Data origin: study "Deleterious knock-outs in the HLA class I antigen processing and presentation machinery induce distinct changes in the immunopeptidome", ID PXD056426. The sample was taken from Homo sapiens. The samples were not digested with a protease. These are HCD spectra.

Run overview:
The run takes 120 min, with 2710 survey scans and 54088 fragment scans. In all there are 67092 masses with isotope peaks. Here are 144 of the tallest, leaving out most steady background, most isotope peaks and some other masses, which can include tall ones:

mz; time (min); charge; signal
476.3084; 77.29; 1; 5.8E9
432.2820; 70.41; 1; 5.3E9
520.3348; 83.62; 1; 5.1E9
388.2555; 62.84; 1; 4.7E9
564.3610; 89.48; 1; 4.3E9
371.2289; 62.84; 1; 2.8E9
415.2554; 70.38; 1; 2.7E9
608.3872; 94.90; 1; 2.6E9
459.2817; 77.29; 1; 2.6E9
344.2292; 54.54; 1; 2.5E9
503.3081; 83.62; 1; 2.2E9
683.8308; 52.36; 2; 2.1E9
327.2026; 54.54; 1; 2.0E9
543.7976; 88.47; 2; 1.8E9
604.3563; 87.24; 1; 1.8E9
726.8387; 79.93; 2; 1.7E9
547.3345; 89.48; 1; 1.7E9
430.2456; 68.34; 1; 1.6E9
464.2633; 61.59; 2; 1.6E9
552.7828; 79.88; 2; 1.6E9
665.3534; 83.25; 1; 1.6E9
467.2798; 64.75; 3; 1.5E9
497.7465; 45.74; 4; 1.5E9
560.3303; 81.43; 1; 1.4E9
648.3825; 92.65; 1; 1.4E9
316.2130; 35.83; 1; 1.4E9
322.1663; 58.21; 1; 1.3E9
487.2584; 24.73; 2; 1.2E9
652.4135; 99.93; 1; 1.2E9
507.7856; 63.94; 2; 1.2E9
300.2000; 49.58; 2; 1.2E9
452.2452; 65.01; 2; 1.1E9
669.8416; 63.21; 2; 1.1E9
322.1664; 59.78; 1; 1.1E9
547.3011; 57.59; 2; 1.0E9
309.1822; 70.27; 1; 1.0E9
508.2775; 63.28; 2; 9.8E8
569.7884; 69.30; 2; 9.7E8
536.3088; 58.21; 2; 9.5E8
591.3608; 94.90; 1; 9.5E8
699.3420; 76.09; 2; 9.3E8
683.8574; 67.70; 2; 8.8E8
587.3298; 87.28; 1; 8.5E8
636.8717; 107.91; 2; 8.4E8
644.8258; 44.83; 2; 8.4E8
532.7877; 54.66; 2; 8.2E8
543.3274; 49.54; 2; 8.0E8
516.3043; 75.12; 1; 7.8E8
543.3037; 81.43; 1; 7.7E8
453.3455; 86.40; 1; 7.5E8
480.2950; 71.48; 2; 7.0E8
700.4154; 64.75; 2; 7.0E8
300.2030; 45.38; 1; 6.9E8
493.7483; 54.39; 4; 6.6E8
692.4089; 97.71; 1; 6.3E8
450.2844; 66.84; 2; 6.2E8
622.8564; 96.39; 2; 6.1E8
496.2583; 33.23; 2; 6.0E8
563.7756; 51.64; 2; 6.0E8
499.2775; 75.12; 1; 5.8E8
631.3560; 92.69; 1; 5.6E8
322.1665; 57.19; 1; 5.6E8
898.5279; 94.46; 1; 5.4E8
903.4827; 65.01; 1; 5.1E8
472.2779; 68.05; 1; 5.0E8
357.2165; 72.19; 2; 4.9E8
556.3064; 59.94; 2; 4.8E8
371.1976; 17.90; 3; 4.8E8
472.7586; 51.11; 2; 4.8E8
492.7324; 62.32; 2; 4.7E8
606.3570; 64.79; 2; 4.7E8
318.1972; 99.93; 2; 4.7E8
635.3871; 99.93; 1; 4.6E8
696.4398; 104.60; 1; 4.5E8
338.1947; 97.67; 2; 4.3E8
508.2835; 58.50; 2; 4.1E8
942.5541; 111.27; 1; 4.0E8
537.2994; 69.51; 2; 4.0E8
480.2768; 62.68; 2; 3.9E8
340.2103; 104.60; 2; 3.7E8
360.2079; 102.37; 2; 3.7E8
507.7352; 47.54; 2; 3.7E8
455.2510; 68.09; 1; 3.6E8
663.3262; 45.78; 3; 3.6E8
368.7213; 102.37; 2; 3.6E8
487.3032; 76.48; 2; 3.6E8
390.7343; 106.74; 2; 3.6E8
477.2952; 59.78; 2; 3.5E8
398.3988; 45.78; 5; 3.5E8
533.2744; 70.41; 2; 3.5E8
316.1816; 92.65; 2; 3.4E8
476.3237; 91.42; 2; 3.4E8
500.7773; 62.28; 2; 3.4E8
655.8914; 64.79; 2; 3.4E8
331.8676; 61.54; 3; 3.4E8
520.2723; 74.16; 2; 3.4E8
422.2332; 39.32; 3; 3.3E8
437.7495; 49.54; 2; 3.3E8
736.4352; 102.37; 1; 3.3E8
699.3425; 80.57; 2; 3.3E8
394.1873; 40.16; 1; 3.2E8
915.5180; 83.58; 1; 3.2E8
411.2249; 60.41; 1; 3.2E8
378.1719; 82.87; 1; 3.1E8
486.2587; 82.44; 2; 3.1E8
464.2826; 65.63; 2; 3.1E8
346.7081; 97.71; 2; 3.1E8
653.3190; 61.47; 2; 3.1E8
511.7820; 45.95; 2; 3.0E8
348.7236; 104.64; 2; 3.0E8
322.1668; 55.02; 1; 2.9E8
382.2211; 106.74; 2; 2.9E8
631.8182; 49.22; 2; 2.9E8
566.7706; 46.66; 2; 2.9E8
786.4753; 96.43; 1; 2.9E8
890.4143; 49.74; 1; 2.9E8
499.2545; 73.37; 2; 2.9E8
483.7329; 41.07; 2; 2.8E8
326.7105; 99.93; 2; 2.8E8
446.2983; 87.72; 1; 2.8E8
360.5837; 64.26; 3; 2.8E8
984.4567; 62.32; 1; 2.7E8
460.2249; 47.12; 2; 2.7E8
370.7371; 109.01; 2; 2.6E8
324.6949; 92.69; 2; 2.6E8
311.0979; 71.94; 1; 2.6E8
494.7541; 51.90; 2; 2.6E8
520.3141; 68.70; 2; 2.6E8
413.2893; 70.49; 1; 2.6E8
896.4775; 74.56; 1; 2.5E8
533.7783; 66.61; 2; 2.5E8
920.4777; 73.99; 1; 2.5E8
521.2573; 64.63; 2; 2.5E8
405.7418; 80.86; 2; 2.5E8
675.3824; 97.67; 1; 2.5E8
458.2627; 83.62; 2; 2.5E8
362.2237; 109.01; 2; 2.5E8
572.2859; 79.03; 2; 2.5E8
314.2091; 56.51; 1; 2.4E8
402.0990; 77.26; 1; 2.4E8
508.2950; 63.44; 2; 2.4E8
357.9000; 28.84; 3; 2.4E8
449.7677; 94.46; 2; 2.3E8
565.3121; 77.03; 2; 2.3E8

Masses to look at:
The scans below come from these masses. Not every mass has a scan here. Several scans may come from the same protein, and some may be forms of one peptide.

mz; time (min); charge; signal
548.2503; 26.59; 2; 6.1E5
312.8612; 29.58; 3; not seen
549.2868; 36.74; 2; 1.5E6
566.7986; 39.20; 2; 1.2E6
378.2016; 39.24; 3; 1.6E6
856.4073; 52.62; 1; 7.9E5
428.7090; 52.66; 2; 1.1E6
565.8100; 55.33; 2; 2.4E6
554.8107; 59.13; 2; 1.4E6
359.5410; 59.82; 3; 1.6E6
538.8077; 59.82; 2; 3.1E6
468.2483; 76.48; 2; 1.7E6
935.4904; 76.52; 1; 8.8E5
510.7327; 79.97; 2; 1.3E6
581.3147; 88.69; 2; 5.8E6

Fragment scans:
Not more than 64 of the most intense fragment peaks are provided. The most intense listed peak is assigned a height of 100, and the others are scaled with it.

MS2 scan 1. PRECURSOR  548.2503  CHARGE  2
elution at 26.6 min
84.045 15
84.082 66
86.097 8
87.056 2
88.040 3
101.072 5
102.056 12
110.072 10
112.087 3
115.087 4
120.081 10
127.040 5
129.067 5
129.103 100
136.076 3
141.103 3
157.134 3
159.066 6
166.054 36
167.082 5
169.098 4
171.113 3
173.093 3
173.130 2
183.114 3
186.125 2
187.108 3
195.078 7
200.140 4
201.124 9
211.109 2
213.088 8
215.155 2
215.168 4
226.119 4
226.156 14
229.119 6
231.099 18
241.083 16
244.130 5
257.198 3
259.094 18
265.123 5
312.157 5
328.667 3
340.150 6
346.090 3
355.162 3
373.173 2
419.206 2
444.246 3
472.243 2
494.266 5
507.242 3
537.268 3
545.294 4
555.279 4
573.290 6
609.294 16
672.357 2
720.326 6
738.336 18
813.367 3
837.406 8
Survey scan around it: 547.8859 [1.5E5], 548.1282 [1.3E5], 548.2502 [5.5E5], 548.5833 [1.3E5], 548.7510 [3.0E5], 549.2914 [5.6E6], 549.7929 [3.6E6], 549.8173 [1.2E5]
Annotated peaks: 84.045 -> Imm-E-H2O, 84.082 -> Imm-K-NH3, 88.040 -> Imm-D, 102.056 -> a1, 166.054 -> y1, 201.124 -> y2-CH4SO, 231.099 -> a2, 241.083 -> b2-H2O, 259.094 -> b2, 265.123 -> y2, 340.150 -> b3-H2O, 355.162 -> int(EDK-H2O), 373.173 -> int(EDK), 419.206 -> y7(2+), 444.246 -> int(DKTV), 472.243 -> int(VEDK), 494.266 -> y4, 545.294 -> y5-CH4SO, 609.294 -> y5, 720.326 -> y6-H2O, 738.336 -> y6, 813.367 -> b7-H2O, 837.406 -> y7
Best hit: EEVEDKTVM[+15.9949]
Estimated probability: 0.99

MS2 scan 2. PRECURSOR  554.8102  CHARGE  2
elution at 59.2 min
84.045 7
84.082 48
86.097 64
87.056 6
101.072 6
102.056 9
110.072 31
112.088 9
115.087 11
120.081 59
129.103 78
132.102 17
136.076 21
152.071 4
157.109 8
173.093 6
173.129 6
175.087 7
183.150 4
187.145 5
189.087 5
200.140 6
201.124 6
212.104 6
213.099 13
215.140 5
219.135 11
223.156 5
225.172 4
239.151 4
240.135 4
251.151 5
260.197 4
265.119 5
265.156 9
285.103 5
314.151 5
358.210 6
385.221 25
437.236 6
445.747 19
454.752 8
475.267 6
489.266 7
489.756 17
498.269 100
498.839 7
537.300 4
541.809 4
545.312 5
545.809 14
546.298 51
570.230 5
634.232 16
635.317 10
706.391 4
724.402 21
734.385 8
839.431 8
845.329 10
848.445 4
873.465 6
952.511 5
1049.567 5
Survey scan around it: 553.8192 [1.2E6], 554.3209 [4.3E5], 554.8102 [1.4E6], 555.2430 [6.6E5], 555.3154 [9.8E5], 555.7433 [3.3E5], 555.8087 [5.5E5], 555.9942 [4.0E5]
Annotated peaks: 86.097 -> Imm-L/I, 112.088 -> Imm-R-NH3, 132.102 -> y1, 136.076 -> Imm-Y, 201.124 -> y2-H2O, 219.135 -> y2, 358.210 -> y3-NH3, 385.221 -> b3, 437.236 -> b7-NH3(2+), 445.747 -> b7(2+), 489.266 -> b8(2+), 545.809 -> p-H2O(2+), 546.298 -> p-NH3(2+), 635.317 -> b5, 706.391 -> y6-H2O, 724.402 -> y6, 734.385 -> b6, 839.431 -> y7, 873.465 -> b7-NH3, 952.511 -> y8
Best hit: RLDSYVRSL
Estimated probability: 0.99

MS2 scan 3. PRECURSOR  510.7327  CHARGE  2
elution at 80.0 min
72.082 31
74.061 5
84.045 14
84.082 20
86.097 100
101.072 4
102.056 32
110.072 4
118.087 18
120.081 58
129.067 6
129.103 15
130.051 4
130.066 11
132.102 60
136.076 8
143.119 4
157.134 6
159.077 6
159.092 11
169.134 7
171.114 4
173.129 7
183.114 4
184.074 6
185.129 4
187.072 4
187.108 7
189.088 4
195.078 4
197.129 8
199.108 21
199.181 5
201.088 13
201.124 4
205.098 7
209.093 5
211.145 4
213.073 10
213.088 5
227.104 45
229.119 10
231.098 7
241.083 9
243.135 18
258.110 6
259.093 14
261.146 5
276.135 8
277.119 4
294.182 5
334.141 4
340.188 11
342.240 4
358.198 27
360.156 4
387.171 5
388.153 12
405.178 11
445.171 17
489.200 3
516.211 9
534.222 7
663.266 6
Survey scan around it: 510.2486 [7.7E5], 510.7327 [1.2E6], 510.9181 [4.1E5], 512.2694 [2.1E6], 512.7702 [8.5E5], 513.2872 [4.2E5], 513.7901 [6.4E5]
Annotated peaks: 84.045 -> Imm-E-H2O, 86.097 -> Imm-L/I, 101.072 -> int(GA-CO), 102.056 -> a1, 120.081 -> Imm-F, 129.067 -> int(GA), 132.102 -> y1, 199.108 -> int(EP-CO), 201.088 -> int(AE), 205.098 -> int(FG), 209.093 -> int(EP-H2O), 227.104 -> int(EP), 231.098 -> a2, 241.083 -> b2-H2O, 243.135 -> y2-H2O, 258.110 -> int(GAE), 259.093 -> b2, 261.146 -> y2, 276.135 -> int(FGA), 277.119 -> int(EF), 334.141 -> int(EFG), 340.188 -> y3-H2O, 358.198 -> y3, 388.153 -> b3-H2O, 405.178 -> int(EFGA), 445.171 -> b4-H2O, 516.211 -> b5-H2O, 534.222 -> b5, 663.266 -> b6
Best hit: EEFGAEPEL
Estimated probability: 0.99

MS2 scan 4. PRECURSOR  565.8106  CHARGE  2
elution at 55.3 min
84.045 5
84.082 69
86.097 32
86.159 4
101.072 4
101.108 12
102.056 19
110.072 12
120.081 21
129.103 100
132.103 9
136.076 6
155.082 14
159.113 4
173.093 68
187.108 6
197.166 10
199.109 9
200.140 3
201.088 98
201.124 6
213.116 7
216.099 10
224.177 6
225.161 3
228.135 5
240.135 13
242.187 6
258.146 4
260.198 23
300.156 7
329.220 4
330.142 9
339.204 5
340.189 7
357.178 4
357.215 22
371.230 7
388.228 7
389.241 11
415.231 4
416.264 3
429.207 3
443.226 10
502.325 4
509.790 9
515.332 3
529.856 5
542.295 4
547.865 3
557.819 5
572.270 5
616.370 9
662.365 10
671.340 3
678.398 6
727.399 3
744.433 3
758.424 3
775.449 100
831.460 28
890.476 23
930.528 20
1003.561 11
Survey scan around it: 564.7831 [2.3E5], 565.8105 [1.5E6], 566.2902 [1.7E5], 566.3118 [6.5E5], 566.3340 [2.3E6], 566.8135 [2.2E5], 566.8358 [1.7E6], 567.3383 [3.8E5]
Annotated peaks: 84.045 -> Imm-E-H2O, 84.082 -> Imm-K-NH3, 86.097 -> Imm-L/I, 101.072 -> Imm-Q, 101.108 -> Imm-K, 102.056 -> Imm-E, 132.103 -> y1, 173.093 -> a2, 201.088 -> b2, 260.198 -> y2, 300.156 -> b3, 330.142 -> int(SQN), 357.178 -> int(NIE), 371.230 -> y3-H2O, 389.241 -> y3, 443.226 -> int(SQNI), 502.325 -> y4, 616.370 -> y5, 727.399 -> y6-NH3, 744.433 -> y6, 831.460 -> y7, 930.528 -> y8
Best hit: AEVSQNIEKL
Estimated probability: 0.99
Apparently also in the isolation window: KLDPYVQRL [z=2] - 242.187 -> b2, 357.215 -> b3, 416.264 -> y3, 515.332 -> y4, 678.398 -> y5, 775.449 -> y6, 890.476 -> y7, 1003.561 -> y8

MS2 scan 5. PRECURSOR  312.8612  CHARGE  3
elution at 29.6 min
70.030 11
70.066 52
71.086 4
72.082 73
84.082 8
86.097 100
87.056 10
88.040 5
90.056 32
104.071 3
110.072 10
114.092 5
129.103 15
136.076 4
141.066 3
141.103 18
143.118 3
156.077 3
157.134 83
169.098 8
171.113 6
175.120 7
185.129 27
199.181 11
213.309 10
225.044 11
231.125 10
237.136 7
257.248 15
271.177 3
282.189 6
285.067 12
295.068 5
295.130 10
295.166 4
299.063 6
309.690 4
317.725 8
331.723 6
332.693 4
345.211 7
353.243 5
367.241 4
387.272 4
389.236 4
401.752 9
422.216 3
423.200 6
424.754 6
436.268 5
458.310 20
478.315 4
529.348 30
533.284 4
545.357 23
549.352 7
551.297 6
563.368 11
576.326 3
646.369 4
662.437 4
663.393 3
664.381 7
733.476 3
Annotated peaks: -
Best hit: unassigned

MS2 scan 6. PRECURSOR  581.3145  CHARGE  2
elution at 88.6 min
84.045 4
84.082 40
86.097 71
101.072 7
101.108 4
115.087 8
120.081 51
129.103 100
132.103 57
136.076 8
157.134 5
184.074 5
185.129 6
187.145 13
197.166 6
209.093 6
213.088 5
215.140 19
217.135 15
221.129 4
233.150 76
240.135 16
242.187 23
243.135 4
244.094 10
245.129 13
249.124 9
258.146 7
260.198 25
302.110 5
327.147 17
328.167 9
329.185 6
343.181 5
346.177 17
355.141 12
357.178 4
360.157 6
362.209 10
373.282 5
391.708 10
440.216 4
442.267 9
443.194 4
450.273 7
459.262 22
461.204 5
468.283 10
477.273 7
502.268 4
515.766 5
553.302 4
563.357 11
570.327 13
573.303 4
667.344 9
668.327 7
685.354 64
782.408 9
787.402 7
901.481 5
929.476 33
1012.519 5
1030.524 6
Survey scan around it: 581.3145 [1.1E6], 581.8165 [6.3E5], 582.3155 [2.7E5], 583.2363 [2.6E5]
Annotated peaks: 84.045 -> Imm-E-H2O, 84.082 -> Imm-K-NH3, 86.097 -> Imm-L/I, 101.072 -> Imm-Q, 101.108 -> a1, 120.081 -> Imm-F, 132.103 -> y1, 157.134 -> int(AL-CO), 185.129 -> int(AL), 213.088 -> int(DP), 215.140 -> y2-H2O, 217.135 -> int(PF-CO), 221.129 -> int(FT-CO), 233.150 -> y2, 240.135 -> b2-H2O, 244.094 -> int(QD), 245.129 -> int(PF), 249.124 -> int(FT), 258.146 -> b2, 328.167 -> int(PFT-H2O), 329.185 -> b3, 343.181 -> b6(2+), 346.177 -> int(PFT), 357.178 -> int(LQD), 360.157 -> int(DPF), 362.209 -> y3-H2O, 391.708 -> b7(2+), 442.267 -> b4, 459.262 -> y4-H2O, 461.204 -> int(DPFT), 477.273 -> y4, 515.766 -> b9(2+), 553.302 -> b5-NH3, 570.327 -> b5, 667.344 -> b6-H2O, 668.327 -> b6-NH3, 685.354 -> b6, 782.408 -> b7, 901.481 -> a8, 929.476 -> b8, 1012.519 -> b9-H2O, 1030.524 -> b9
Best hit: KEALQDPFTL
Estimated probability: 0.99

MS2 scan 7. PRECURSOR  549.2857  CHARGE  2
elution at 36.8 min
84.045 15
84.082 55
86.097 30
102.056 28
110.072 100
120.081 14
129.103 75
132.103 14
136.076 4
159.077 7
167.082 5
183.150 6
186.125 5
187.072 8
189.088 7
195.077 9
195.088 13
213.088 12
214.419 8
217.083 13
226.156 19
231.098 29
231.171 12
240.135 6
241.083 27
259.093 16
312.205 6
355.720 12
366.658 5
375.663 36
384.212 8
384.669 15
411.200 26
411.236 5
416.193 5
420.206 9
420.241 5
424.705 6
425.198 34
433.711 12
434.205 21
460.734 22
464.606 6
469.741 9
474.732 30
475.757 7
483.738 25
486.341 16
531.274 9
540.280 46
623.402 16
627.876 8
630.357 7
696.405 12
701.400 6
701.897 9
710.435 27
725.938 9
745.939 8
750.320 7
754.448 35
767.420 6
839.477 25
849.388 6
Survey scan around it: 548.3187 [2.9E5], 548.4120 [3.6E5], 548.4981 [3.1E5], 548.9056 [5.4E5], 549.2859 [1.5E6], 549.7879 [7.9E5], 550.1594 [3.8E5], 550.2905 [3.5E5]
Annotated peaks: 84.045 -> Imm-E-H2O, 86.097 -> Imm-L/I, 102.056 -> a1, 110.072 -> Imm-H, 132.103 -> y1, 189.088 -> int(ES-CO), 217.083 -> int(ES), 231.098 -> a2, 231.171 -> y2, 241.083 -> b2-H2O, 259.093 -> b2, 312.205 -> y5(2+), 355.720 -> y6(2+), 375.663 -> b6-H2O(2+), 384.669 -> b6(2+), 411.236 -> y7-H2O(2+), 420.241 -> y7(2+), 425.198 -> b7-H2O(2+), 434.205 -> b7(2+), 474.732 -> b8-H2O(2+), 475.757 -> y8-H2O(2+), 483.738 -> b8(2+), 486.341 -> y4, 540.280 -> p-H2O(2+), 623.402 -> y5, 710.435 -> y6, 750.320 -> b6-H2O, 839.477 -> y7, 849.388 -> b7-H2O
Best hit: EEESHRVVL
Estimated probability: 0.99

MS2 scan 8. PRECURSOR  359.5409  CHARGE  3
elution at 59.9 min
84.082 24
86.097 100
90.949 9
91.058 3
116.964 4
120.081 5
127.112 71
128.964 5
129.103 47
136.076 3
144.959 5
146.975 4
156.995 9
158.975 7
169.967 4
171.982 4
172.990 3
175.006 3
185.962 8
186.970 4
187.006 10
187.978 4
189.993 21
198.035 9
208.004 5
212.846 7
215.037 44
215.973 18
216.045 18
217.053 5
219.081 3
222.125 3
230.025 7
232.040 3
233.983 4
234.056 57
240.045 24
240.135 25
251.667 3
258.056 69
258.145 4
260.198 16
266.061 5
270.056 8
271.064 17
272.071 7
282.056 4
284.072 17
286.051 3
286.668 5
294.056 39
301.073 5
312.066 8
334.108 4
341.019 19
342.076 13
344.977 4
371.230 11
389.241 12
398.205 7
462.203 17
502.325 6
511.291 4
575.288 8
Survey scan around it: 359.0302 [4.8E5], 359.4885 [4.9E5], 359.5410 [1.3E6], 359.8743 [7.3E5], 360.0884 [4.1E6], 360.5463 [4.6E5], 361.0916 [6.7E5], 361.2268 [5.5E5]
Annotated peaks: 84.082 -> Imm-K-NH3, 86.097 -> Imm-L/I, 251.667 -> y4(2+), 260.198 -> y2, 371.230 -> y3-H2O, 389.241 -> y3, 398.205 -> b4-CH4SO, 462.203 -> b4, 502.325 -> y4, 511.291 -> b5-CH4SO, 575.288 -> b5
Best hit: KM[+15.9949]ADILEKI
Estimated probability: 0.99

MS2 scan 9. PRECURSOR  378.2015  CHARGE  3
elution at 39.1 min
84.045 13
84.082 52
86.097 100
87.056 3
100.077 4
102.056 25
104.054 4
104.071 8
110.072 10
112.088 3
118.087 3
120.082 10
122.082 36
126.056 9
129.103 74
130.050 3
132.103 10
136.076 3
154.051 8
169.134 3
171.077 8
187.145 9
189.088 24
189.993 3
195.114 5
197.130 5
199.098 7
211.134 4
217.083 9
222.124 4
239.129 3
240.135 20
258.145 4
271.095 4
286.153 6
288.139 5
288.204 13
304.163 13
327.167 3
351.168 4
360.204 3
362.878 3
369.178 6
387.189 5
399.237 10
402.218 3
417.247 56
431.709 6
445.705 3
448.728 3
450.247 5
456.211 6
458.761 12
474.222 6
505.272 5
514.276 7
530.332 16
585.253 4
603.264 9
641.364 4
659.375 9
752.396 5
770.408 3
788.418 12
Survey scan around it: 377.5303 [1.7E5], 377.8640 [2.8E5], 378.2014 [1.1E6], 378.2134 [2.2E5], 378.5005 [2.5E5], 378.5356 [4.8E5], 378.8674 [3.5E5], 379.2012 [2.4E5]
Annotated peaks: 84.045 -> Imm-E-H2O, 84.082 -> Imm-K-NH3, 86.097 -> Imm-L/I, 102.056 -> Imm-E, 112.088 -> Imm-R-NH3, 132.103 -> y1, 189.088 -> a2, 217.083 -> b2, 240.135 -> int(EK-H2O), 258.145 -> int(EK), 286.153 -> int(ER), 288.204 -> y2, 327.167 -> b3-H2O, 369.178 -> int(EKE-H2O), 387.189 -> int(EKE), 399.237 -> y3-H2O, 417.247 -> y3, 450.247 -> y7-NH3(2+), 456.211 -> b4-H2O, 458.761 -> y7(2+), 474.222 -> b4, 514.276 -> y8-H2O(2+), 530.332 -> y4, 585.253 -> b5-H2O, 603.264 -> b5, 641.364 -> y5-H2O, 659.375 -> y5, 770.408 -> y6-H2O, 788.418 -> y6
Best hit: SEKEEIERL
Estimated probability: 0.99

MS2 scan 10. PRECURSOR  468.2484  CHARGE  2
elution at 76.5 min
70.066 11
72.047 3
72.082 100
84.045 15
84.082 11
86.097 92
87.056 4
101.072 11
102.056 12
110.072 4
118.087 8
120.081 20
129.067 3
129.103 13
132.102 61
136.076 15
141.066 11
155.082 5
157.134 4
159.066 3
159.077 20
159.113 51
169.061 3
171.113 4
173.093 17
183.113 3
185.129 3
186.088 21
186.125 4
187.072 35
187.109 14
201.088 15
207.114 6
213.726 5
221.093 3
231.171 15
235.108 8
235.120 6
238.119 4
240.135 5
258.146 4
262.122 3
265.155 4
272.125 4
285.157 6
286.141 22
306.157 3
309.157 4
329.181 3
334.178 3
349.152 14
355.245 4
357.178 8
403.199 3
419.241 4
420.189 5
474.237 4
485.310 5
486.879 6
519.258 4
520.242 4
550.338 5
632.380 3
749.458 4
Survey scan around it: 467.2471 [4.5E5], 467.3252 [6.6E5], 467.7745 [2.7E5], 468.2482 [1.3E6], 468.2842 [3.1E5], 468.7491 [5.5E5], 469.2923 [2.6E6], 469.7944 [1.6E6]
Annotated peaks: 72.082 -> Imm-V, 84.045 -> Imm-E-H2O, 86.097 -> Imm-L/I, 101.072 -> Imm-Q, 102.056 -> Imm-E, 132.102 -> y1, 136.076 -> Imm-Y, 159.077 -> a2, 169.061 -> b2-H2O, 171.113 -> int(VA), 186.088 -> int(GQ), 187.072 -> b2, 207.114 -> int(AY-CO), 221.093 -> int(YG), 231.171 -> y2, 235.108 -> int(AY), 258.146 -> a3, 285.157 -> int(GQV), 286.141 -> b3, 329.181 -> a4, 334.178 -> int(VAY), 349.152 -> int(YGQ), 357.178 -> b4, 420.189 -> int(AYGQ), 520.242 -> b5
Best hit: GEVAYGQVL
Estimated probability: 0.99

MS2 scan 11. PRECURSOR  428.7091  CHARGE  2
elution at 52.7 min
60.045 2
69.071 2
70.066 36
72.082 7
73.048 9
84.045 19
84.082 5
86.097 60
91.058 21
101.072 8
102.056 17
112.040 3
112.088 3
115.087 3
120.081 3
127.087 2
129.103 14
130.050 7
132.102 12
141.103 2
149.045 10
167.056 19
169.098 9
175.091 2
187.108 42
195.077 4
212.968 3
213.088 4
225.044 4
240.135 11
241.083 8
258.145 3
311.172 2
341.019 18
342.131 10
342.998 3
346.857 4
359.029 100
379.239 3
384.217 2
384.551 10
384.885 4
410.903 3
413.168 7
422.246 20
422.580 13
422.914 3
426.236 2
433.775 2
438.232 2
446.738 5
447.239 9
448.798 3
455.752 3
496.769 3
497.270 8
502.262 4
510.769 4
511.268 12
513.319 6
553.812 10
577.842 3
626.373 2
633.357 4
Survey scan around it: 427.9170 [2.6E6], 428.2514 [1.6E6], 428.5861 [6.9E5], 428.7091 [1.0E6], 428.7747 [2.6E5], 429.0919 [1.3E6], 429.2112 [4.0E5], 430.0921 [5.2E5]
Annotated peaks: 60.045 -> Imm-S, 70.066 -> Imm-P, 84.045 -> Imm-E-H2O, 102.056 -> a1, 130.050 -> b1, 169.098 -> y2-H2O, 187.108 -> y2, 240.135 -> y3-H2O, 241.083 -> b2-H2O, 258.145 -> y3, 311.172 -> y4-H2O, 342.131 -> b3-H2O, 413.168 -> b4-H2O, 426.236 -> y5, 497.270 -> y6
Best hit: [+42.0106]-SETAPAAPA
Estimated probability: 0.99

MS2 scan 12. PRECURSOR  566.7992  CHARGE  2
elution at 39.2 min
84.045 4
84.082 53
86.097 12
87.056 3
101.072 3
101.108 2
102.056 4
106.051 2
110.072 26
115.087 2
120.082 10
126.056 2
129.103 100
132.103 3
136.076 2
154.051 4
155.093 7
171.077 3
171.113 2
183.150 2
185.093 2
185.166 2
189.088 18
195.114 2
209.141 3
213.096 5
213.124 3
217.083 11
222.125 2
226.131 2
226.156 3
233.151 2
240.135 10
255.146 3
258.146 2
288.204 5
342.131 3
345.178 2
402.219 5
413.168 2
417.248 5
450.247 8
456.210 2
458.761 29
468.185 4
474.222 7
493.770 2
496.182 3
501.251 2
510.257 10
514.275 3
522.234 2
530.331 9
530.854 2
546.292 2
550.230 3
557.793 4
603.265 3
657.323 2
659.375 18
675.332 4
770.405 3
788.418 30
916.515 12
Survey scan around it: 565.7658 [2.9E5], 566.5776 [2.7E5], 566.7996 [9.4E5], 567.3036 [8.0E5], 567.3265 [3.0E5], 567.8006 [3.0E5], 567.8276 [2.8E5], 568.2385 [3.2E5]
Same neutral mass as scan 9, in a different charge state and at about the same time. The peaks in common include that scan's b5, y1, y2, y3, y4, y5, y6 and y7(2+).
Annotated peaks: 84.045 -> Imm-E-H2O, 84.082 -> Imm-K-NH3, 86.097 -> Imm-L/I, 101.108 -> Imm-K, 102.056 -> Imm-E, 132.103 -> y1, 189.088 -> a2, 217.083 -> b2, 288.204 -> y2, 345.178 -> b3, 417.248 -> y3, 450.247 -> y7-NH3(2+), 456.210 -> b4-H2O, 458.761 -> y7(2+), 474.222 -> b4, 501.251 -> b8(2+), 514.275 -> y8-H2O(2+), 530.331 -> y4, 557.793 -> p-H2O(2+), 603.265 -> b5, 659.375 -> y5, 770.405 -> y6-H2O, 788.418 -> y6, 916.515 -> y7
Best hit: SEKEEIERL
Estimated probability: 0.99

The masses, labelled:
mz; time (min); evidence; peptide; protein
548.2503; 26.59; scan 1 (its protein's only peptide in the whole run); EEVEDKTVM[+15.9949]; IPO8 (rests on one peptide)
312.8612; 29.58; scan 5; not assigned; -
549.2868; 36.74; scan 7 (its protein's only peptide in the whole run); EEESHRVVL; LYSMD4 (rests on one peptide)
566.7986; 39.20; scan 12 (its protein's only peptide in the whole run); SEKEEIERL; RALBP1 (rests on one peptide)
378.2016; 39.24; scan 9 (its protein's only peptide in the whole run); SEKEEIERL; RALBP1 (rests on one peptide)
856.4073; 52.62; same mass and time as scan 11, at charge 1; [+42.0106]-SETAPAAPA; H1-2 (or a close relative)
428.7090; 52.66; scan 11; [+42.0106]-SETAPAAPA; H1-2 (or a close relative)
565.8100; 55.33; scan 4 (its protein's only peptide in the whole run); AEVSQNIEKL; FNBP1 (rests on one peptide)
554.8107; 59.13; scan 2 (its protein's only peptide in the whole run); RLDSYVRSL; TRAPPC1 (rests on one peptide)
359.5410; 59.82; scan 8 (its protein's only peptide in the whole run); KM[+15.9949]ADILEKI; GRAMD4 (rests on one peptide)
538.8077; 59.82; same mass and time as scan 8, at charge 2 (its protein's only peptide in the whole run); KM[+15.9949]ADILEKI; GRAMD4 (rests on one peptide)
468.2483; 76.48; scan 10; GEVAYGQVL; YIPF4
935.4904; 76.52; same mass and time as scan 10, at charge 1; GEVAYGQVL; YIPF4
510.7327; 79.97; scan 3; EEFGAEPEL; GALK1
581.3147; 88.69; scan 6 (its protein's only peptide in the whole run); KEALQDPFTL; KHNYN (rests on one peptide)